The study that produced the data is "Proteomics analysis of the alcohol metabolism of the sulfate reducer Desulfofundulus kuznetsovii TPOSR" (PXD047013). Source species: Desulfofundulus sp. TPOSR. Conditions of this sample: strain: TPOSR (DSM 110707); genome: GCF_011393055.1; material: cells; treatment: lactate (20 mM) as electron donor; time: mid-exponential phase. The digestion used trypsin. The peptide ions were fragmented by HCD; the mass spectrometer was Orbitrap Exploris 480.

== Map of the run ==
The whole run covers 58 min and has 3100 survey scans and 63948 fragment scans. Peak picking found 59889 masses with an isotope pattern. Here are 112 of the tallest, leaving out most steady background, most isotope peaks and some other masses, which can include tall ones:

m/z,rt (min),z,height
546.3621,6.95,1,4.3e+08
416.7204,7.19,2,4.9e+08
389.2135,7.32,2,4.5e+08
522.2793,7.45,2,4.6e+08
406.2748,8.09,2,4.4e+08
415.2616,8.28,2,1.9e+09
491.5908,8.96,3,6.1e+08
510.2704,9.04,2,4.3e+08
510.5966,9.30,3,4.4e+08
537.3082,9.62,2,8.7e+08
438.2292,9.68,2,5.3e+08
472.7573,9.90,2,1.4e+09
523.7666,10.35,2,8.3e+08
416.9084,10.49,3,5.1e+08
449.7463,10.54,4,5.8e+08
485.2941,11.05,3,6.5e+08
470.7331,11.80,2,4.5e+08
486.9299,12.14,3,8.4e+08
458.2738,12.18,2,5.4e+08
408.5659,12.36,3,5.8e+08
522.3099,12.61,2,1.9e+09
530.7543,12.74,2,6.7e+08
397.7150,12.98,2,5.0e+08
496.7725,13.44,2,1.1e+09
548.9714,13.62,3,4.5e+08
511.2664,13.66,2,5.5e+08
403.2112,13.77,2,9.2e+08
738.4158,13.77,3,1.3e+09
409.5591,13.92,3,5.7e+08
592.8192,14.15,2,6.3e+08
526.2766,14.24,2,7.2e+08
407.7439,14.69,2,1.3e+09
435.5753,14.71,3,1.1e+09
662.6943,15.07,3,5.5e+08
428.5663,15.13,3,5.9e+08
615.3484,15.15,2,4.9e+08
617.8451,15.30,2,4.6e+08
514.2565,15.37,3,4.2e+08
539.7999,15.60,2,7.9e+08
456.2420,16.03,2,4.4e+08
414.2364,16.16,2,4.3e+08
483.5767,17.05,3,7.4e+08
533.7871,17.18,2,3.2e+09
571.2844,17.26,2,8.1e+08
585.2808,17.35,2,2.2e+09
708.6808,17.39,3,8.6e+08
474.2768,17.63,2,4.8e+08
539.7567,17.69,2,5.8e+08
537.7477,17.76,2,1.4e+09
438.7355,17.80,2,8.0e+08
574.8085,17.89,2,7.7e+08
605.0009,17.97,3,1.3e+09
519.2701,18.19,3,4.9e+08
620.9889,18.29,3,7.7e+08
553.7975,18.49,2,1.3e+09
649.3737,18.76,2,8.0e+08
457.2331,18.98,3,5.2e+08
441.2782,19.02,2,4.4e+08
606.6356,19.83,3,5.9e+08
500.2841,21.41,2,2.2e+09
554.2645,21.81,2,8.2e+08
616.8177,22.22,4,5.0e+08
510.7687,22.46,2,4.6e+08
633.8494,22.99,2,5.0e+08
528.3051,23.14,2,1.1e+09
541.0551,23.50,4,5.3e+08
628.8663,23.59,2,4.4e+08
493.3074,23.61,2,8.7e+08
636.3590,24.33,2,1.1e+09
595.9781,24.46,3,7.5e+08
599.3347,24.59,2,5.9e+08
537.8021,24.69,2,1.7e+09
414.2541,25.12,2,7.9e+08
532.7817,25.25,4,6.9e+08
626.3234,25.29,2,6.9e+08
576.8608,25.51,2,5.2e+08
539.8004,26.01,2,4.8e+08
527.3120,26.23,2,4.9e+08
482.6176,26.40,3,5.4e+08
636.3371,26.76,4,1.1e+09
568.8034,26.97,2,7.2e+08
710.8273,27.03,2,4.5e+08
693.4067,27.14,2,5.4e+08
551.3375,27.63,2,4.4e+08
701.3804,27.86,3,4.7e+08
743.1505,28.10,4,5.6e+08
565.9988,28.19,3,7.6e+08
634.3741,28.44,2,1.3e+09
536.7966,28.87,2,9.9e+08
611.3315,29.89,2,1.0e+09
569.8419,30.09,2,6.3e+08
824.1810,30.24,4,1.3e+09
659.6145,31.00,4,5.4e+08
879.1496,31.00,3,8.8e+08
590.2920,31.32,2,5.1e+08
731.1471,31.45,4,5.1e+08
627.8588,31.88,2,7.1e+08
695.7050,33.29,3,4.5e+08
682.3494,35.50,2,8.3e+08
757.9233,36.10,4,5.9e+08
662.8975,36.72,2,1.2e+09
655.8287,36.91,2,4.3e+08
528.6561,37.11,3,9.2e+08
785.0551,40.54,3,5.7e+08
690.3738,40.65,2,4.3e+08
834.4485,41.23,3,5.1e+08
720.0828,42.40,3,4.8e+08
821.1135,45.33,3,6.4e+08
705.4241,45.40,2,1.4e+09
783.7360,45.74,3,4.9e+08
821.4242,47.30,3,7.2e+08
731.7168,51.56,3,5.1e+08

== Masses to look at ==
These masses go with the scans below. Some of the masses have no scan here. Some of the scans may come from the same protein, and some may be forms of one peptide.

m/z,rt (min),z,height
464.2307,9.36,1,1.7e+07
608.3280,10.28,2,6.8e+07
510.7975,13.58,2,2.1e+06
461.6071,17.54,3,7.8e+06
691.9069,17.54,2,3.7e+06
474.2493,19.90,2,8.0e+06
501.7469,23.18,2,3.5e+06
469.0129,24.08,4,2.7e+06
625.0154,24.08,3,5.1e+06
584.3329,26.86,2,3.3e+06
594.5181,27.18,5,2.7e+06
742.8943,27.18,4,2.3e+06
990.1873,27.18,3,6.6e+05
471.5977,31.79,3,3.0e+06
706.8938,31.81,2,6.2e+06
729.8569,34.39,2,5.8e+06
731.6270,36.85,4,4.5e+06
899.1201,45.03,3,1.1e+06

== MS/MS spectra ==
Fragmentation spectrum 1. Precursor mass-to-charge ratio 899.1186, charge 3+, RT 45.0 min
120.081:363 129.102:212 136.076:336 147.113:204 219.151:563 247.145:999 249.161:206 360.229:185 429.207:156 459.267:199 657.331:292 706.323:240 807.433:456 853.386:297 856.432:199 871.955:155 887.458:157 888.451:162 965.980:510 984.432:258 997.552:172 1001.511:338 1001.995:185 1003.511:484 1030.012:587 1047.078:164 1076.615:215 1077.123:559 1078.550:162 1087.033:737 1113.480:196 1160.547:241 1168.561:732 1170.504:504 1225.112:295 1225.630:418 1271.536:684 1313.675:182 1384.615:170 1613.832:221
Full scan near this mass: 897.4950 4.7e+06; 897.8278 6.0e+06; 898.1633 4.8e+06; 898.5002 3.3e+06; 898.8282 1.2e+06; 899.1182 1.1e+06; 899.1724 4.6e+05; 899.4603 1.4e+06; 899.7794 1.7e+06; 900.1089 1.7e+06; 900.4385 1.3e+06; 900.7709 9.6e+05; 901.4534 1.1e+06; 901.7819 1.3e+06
Peptide candidates:
1. VFIYNGAGMEPWVQRQLGMLEEK, 90%
Peak assignments: b2 247.145 | y19 2+ 1087.033 | y20 2+ 1168.561 | y18 2+ 1030.012 | a2 219.151 | y16 2+ 965.980 | y13 2+ 807.433 | imm. F 120.081 | y17 2+ 1001.511 | imm. Y 136.076 | y21 2+ 1225.112 | y13 1613.832 | y1-H2O 129.102 | y1 147.113 | b3 360.229 | y11-NH3 1313.675 | y14 2+ 871.955
Probable second peptide in the scan: LSHLGFGQYPNVITGEMFEEMAAR, 3+, precursor 899.77. Ions: y6 706.323 | y7 853.386 | y8 984.432 | y9 1113.480 | y11 1271.536

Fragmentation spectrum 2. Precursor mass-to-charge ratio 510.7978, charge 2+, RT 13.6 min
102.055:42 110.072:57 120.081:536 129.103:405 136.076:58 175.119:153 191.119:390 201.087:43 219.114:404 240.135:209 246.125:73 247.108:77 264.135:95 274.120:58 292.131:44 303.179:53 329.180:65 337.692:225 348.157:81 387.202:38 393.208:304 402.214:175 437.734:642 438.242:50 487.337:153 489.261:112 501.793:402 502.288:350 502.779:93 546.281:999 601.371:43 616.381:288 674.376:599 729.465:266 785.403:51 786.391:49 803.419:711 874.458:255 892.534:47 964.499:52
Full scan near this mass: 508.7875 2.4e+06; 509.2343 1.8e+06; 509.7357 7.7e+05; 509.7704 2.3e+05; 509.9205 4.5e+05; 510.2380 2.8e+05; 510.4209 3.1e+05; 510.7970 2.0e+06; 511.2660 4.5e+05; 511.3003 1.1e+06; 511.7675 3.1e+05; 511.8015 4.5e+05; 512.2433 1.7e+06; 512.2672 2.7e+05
Peptide candidates:
1. QYIEAIRK, 99%
Peak assignments: y1-H2O 129.103 | precursor-H2O 2+ 501.793 | precursor-NH3 2+ 502.288 | y5 616.381 | y6 729.465 | y4 487.337 | a2 264.135 | b2-H2O 274.120 | imm. Y 136.076 | y7 892.534 | b2 292.131 | imm. E 102.055 | b3-H2O 387.202
Probable second peptide in the scan: FAEKGWQR, 2+, precursor 511.27. Ions: y1 175.119 | b2 219.114 | y2 303.179 | b3 348.157 | y3 489.261 | y4 546.281 | y5 674.376 | y6 803.419 | y7 874.458

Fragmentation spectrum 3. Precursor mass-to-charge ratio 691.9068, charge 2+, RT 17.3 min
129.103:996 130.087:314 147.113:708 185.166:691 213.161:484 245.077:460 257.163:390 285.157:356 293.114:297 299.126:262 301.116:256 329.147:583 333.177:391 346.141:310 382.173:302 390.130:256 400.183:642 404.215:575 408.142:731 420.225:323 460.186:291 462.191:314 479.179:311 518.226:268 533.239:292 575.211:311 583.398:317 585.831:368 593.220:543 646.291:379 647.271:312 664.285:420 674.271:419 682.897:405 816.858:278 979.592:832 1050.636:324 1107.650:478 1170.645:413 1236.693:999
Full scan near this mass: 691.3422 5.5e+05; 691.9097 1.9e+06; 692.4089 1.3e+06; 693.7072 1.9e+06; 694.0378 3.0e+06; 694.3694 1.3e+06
Peptide candidates:
1. LVLTRPAVEAGEK, 99%
Peak assignments: b12 1236.693 | y1-H2O 129.103 | b9 979.592 | y1 147.113 | a2 185.166 | y4 404.215 | b2 213.161 | b11 1107.650 | y11 1170.645 | precursor-H2O 2+ 682.897 | y3 333.177 | y11 2+ 585.831 | b10 1050.636 | b5 583.398 | y1-NH3 130.087

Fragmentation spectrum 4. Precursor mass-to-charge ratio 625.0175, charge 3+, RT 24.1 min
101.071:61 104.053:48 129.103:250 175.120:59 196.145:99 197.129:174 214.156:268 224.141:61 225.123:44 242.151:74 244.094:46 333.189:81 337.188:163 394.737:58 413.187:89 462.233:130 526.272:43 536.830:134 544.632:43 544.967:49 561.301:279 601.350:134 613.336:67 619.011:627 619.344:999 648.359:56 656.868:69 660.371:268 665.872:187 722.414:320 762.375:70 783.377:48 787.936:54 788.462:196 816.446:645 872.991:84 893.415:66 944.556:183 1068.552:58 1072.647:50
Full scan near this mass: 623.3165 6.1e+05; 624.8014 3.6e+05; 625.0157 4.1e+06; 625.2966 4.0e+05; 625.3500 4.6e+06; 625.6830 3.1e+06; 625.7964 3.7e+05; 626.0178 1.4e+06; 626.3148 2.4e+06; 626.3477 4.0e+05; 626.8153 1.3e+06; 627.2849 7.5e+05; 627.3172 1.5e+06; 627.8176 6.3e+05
Peptide candidates:
1. QLGMLEEKGVKVVEASR, 99%
Peak assignments: precursor-NH3 3+ 619.344 | y15 2+ 816.446 | precursor-H2O 3+ 619.011 | y13 2+ 722.414 | y5 561.301 | a2 214.156 | y6 660.371 | y7 788.462 | y12 2+ 665.872 | y9 944.556 | y11 2+ 601.350 | y10 2+ 536.830 | y4 462.233 | b4-NH3 413.187 | y16 2+ 872.991 | y3 333.189 | b2 242.151 | b12 2+ 656.868 | b2-H2O 224.141 | a1 101.071 | y1 175.120 | b10-NH3 1068.552 | y7 2+ 394.737 | b12-NH3 2+ 648.359 | y14 2+ 787.936 | y10 1072.647 | y15 3+ M+1 544.967 | imm. M 104.053 | b7-H2O 783.377 | b2-NH3 225.123 | b5-NH3 526.272 | y15 3+ 544.632

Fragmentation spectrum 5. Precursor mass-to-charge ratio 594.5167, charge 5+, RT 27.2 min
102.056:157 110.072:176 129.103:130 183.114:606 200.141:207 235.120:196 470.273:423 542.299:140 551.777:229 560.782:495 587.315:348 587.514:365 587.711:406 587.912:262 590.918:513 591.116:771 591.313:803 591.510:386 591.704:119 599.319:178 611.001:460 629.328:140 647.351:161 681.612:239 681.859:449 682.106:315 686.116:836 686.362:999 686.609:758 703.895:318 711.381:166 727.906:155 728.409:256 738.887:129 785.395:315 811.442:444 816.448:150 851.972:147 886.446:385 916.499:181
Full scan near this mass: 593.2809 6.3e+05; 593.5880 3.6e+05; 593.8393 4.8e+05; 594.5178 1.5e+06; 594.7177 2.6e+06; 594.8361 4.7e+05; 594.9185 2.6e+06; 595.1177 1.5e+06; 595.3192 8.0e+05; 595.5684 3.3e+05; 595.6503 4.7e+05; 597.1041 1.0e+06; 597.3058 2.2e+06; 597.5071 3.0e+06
Peptide candidates:
1. QVGGDRVEVTRLLPAGAEPHTWEPTPR, 60%
Peak assignments: y16 3+ 591.313 | precursor-NH3 5+ 591.116 | precursor-H2O 5+ 590.918 | y9 2+ 560.782 | y4 470.273 | y7 886.446 | b13-NH3 2+ 703.895 | y6 785.395 | y9-H2O 2+ 551.777 | a2 200.141 | b18-NH3 2+ 916.499 | y5 599.319 | imm. H 110.072 | b12-NH3 2+ 647.351 | imm. E 102.056 | b16-NH3 2+ 816.448 | b17-NH3 2+ 851.972

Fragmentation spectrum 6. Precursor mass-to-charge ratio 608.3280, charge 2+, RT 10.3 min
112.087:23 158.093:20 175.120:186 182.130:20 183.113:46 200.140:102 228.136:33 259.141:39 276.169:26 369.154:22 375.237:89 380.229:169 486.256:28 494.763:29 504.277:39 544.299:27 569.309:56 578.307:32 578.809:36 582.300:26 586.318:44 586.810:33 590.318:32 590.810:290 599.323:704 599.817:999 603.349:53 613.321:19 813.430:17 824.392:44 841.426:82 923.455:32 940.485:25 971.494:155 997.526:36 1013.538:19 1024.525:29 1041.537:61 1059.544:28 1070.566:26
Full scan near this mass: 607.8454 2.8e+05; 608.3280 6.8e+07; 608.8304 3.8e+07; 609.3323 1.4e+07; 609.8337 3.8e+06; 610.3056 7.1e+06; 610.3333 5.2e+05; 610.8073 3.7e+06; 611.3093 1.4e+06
Peptide candidates:
1. QVGGDRVEVTR, 99%
Peak assignments: precursor-NH3 2+ 599.817 | precursor-H2O 2+ 599.323 | y1 175.120 | y6 2+ 380.229 | y9-NH3 971.494 | a2 200.140 | y3 375.237 | b8 841.426 | b10 1041.537 | y5 603.349 | b8-NH3 824.392 | y5-NH3 586.318 | y4 504.277 | y2-NH3 259.141 | b2 228.136 | b9-NH3 923.455 | y9 2+ 494.763 | y9-NH3 2+ 486.256 | y10 2+ 544.299 | y10-NH3 1070.566 | y2 276.169 | b9 940.485 | imm. R-NH3 112.087 | y1-NH3 158.093 | a10 1013.538 | a8 813.430

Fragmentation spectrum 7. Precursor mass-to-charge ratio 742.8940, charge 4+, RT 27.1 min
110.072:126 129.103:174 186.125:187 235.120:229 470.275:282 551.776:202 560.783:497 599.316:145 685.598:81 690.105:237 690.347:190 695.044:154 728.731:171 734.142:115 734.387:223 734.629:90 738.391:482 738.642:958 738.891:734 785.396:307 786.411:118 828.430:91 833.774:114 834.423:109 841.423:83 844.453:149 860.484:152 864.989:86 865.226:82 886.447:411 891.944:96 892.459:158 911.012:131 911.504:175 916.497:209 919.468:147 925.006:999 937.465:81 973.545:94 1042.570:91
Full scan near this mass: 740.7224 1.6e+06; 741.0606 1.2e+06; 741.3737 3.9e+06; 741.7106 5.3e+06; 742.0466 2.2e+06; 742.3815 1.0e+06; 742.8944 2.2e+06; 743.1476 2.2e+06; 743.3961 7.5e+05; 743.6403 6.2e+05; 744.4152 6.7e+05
Peptide candidates:
1. QVGGDRVEVTRLLPAGAEPHTWEPTPR, 90%
Peak assignments: b18 2+ 925.006 | precursor-NH3 4+ 738.642 | precursor-NH3 4+ M+1 738.891 | y9 2+ 560.783 | precursor-H2O 4+ 738.391 | y7 886.447 | y6 785.396 | y4 470.275 | internal PH 235.120 | b18-NH3 2+ 916.497 | y9-H2O 2+ 551.776 | b21 3+ 728.731 | b20 3+ 695.044 | b17 2+ 860.484 | y5 599.316 | imm. H 110.072 | b23 3+ 833.774 | b19 2+ 973.545 | b8 841.423

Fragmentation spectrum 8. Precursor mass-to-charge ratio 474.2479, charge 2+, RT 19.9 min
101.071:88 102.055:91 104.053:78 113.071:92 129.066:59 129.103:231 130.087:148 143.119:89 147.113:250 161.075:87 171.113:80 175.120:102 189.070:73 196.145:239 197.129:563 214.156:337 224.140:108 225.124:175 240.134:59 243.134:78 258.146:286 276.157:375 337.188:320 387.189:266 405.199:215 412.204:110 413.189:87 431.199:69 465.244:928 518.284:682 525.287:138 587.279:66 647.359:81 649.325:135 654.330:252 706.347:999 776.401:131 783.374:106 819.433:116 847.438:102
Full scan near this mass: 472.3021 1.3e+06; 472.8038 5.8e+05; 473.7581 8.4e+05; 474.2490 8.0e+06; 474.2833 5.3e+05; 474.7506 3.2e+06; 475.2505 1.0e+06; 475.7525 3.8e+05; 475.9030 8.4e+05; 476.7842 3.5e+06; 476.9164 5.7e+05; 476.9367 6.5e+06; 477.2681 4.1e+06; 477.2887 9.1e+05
Peptide candidates:
1. QLGMLEEK, 99%
Peak assignments: y6 706.347 | precursor-H2O 2+ 465.244 | y4 518.284 | y2 276.157 | a2 214.156 | y2-H2O 258.146 | y3-H2O 387.189 | b6-H2O 654.330 | y1 147.113 | y1-H2O 129.103 | y3 405.199 | b2-NH3 225.124 | y1-NH3 130.087 | b5-H2O 525.287 | y5 649.325 | y7 819.433 | b4-H2O 412.204 | b2-H2O 224.140 | b7-H2O 783.374 | imm. E 102.055 | a1 101.071 | b4-NH3 413.189 | internal GM-CO 161.075 | internal LE 243.134 | imm. M 104.053 | internal GM 189.070
Probable second peptide in the scan: VAEMVLER, 2+, precursor 473.76. Ions: b2 171.113 | y1 175.120 | b4 431.199 | y5 647.359 | y6 776.401 | y7 847.438

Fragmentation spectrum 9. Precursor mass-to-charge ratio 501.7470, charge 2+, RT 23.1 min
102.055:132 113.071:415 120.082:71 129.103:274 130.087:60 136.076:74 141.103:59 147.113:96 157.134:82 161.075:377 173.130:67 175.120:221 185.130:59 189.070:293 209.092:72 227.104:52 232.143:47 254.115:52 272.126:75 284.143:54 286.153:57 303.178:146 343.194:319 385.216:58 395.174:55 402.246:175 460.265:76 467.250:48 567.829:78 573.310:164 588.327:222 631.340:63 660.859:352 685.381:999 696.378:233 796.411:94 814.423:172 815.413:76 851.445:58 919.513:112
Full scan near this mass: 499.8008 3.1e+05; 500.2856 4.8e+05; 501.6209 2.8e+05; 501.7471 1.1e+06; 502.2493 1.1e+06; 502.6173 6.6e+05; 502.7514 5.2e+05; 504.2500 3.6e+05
Peptide candidates:
1. GMEPWVQR, 99%
Peak assignments: y5 685.381 | a2 161.075 | y5 2+ 343.194 | b2 189.070 | y4 588.327 | y1 175.120 | y3 402.246 | y6 814.423 | y2 303.178 | imm. E 102.055 | y6-H2O 796.411 | internal EP-H2O 209.092 | y3-NH3 385.216 | y2-NH3 286.153 | internal PW 284.143 | internal EP 227.104

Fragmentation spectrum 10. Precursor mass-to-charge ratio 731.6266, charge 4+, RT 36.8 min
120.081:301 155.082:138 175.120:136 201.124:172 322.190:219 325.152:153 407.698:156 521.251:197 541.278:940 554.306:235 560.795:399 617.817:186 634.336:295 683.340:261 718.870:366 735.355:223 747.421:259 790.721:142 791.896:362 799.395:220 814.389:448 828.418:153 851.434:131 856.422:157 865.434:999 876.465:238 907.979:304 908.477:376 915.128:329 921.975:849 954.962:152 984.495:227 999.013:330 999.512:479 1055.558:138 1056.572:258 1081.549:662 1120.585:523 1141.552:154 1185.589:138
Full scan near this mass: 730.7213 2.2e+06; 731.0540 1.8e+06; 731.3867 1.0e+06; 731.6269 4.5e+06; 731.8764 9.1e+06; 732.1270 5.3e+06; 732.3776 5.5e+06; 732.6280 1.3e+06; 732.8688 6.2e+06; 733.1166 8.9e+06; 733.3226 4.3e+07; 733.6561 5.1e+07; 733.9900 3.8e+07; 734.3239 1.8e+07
Peptide candidates:
1. GREVEIDGIGDGRDIFIPGIMEHIER, 99%
Peak assignments: b16 2+ 865.434 | y9 2+ 541.278 | b17 2+ 921.975 | y9 1081.549 | b19 2+ M+1 999.512 | y6 814.389 | b15 2+ 791.896 | b19 2+ 999.013 | imm. F 120.081 | y4 554.306 | y8 984.495 | b14 2+ 735.355 | b7 799.395 | b8 856.422 | y6 2+ 407.698 | b11 1141.552 | a8 828.418 | b20 2+ 1055.558 | internal PG 155.082 | b22 2+ 1185.589 | y1 175.120
Probable second peptide in the scan: EVNPFEIIQAM(ox)R, 2+, precursor 731.87. Ions: y4 521.251 | y5 634.336 | y6 747.421 | y7 876.465 | y9 1120.585

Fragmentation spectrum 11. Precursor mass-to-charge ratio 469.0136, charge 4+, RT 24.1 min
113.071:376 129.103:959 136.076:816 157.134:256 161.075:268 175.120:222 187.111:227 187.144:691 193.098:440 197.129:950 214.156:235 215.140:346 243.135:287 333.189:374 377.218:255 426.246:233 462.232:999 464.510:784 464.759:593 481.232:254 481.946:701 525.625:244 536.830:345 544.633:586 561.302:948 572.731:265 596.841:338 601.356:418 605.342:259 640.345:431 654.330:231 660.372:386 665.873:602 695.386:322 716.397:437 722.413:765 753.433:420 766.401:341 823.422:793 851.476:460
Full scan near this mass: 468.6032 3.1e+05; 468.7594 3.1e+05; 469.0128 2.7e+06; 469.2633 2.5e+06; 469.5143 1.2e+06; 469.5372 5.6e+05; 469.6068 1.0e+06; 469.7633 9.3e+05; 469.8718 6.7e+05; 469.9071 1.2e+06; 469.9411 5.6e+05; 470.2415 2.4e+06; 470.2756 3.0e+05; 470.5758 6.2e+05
The same neutral mass as scan 4, in a different charge state and at about the same time. The peaks in common include scan 4's y4, y5, y6, y10 2+, y11 2+, y12 2+, y13 2+ and y15 3+.
Peptide candidates:
1. QLGMLEEKGVKVVEASR, 99%
Peak assignments: y4 462.232 | y5 561.302 | precursor-H2O 4+ 464.510 | y13 2+ 722.413 | y13 3+ 481.946 | y12 2+ 665.873 | precursor-NH3 4+ 464.759 | y15 3+ 544.633 | y11 2+ 601.356 | y6 660.372 | y3 333.189 | internal LE-CO 215.140 | y10 2+ 536.830 | internal LE 243.135 | y14 3+ 525.625 | a2 214.156 | b6-H2O 654.330 | y1 175.120

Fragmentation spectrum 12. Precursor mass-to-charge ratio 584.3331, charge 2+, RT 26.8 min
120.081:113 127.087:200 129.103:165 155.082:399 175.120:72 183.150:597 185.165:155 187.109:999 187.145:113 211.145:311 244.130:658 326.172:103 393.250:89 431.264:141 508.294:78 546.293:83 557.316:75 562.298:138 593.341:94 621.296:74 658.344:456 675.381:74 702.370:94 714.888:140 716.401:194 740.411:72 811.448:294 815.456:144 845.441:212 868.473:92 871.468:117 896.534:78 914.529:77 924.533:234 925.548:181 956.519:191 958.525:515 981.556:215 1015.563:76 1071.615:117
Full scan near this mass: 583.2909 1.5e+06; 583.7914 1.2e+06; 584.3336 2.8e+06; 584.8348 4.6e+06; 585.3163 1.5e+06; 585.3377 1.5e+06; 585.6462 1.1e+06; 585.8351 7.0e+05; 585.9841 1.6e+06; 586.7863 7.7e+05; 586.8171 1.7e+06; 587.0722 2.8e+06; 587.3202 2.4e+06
Peptide candidates:
1. KHDIVFAIGPA, 99%
Peak assignments: y2 187.109 | y3 244.130 | b7 811.448 | b8 924.533 | b9 981.556 | internal IVFA 431.264 | imm. F 120.081 | b5 593.341 | a8 896.534 | b6 740.411

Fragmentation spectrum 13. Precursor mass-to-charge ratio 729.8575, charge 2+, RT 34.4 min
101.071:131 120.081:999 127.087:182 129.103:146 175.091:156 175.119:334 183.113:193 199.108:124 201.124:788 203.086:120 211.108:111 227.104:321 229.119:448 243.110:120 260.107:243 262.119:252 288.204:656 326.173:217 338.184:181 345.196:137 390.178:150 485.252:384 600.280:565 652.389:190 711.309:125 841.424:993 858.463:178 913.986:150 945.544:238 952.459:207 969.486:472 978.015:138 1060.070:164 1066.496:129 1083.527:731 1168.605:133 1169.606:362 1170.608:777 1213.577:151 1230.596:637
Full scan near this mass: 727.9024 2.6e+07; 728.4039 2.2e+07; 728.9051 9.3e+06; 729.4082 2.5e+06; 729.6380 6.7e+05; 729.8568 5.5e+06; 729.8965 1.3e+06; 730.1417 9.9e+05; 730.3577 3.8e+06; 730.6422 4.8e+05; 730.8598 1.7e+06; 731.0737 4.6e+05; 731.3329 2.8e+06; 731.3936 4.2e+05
Peptide candidates:
1. EVFNQLQDFYR, 99%
Peak assignments: imm. F 120.081 | y6 841.424 | a2 201.124 | y8 1083.527 | y9 1230.596 | y4 600.280 | y7 969.486 | b2 229.119 | y3 485.252 | y1 175.119 | internal FN 262.119 | y7-NH3 952.459 | y2 338.184 | y9-NH3 1213.577 | internal FNQ 390.178 | imm. Q 101.071 | y8-NH3 1066.496 | y5-NH3 711.309 | internal NQ 243.110 | b2-H2O 211.108

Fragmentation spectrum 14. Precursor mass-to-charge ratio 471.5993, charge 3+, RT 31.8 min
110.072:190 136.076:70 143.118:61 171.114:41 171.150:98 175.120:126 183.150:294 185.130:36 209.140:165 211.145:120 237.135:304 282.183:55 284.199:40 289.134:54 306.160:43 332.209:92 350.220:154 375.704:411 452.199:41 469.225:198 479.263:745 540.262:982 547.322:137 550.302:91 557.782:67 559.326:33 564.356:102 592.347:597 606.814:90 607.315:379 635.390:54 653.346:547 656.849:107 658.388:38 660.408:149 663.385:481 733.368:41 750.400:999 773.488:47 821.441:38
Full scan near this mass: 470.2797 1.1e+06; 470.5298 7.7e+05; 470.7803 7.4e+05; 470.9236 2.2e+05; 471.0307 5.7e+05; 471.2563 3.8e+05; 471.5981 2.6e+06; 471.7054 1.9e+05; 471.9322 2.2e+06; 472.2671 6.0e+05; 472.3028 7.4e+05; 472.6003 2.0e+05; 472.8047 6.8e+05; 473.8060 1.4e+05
Peptide candidates:
1. HVIEIAPLAYMR, 99%
Peak assignments: y6 750.400 | y4 540.262 | b4 479.263 | b5 592.347 | y5 653.346 | b6 663.385 | y6 2+ 375.704 | b2 237.135 | internal PL-CO 183.150 | y3 469.225 | imm. H 110.072 | a2 209.140 | b3 350.220 | y1 175.120 | internal PL 211.145 | a5 564.356 | b3-H2O 332.209 | imm. Y 136.076 | internal IAP 282.183 | y2-NH3 289.134 | a6 635.390 | y2 306.160 | y6-NH3 733.368 | y3-NH3 452.199 | y7 821.441 | internal IA 185.130

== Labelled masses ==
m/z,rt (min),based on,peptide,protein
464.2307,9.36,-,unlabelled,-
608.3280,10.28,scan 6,QVGGDRVEVTR,Zinc transport system substrate-binding protein (A0A1M6HM04)
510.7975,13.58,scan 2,QYIEAIRK,PhoH-like protein (A0A1M6A8M2)
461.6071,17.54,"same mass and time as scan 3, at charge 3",LVLTRPAVEAGEK,PhoH-like protein (A0A1M6A8M2)
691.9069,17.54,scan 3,LVLTRPAVEAGEK,PhoH-like protein (A0A1M6A8M2)
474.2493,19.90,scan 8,QLGMLEEK,Zinc transport system substrate-binding protein (A0A1M6HM04)
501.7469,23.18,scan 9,GMEPWVQR,Zinc transport system substrate-binding protein (A0A1M6HM04)
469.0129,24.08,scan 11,QLGMLEEKGVKVVEASR,Zinc transport system substrate-binding protein (A0A1M6HM04)
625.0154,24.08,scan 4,QLGMLEEKGVKVVEASR,Zinc transport system substrate-binding protein (A0A1M6HM04)
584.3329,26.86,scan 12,KHDIVFAIGPA,PhoH-like protein (A0A1M6A8M2)
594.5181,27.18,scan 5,QVGGDRVEVTRLLPAGAEPHTWEPTPR (uncertain),"Zinc transport system substrate-binding protein (A0A1M6HM04), if the peptide is right"
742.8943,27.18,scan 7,QVGGDRVEVTRLLPAGAEPHTWEPTPR,Zinc transport system substrate-binding protein (A0A1M6HM04)
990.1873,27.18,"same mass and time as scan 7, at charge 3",QVGGDRVEVTRLLPAGAEPHTWEPTPR,Zinc transport system substrate-binding protein (A0A1M6HM04)
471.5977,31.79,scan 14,HVIEIAPLAYMR,PhoH-like protein (A0A1M6A8M2)
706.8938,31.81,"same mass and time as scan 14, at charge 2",HVIEIAPLAYMR,PhoH-like protein (A0A1M6A8M2)
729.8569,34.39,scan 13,EVFNQLQDFYR,PhoH-like protein (A0A1M6A8M2)
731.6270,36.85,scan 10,GREVEIDGIGDGRDIFIPGIMEHIER,carB
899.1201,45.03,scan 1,VFIYNGAGMEPWVQRQLGMLEEK,Zinc transport system substrate-binding protein (A0A1M6HM04)

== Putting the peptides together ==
- Scans 1, 4, 6, 7, 8, 9 and 11: 6 peptides of Zinc transport system substrate-binding protein (SAMN02745219_02043, A0A1M6HM04, Desulfofundulus thermosubterraneus). These scans cover residues 50-76 and 86-117 of its 318 residues. Scan 5 may belong here too.
- Scans 2, 3, 12, 13 and 14: 5 peptides of PhoH-like protein (SAMN02745219_00054, A0A1M6A8M2, Desulfofundulus thermosubterraneus). These scans cover residues 60-70, 121-138, 162-174 and 213-224 of its 318 residues.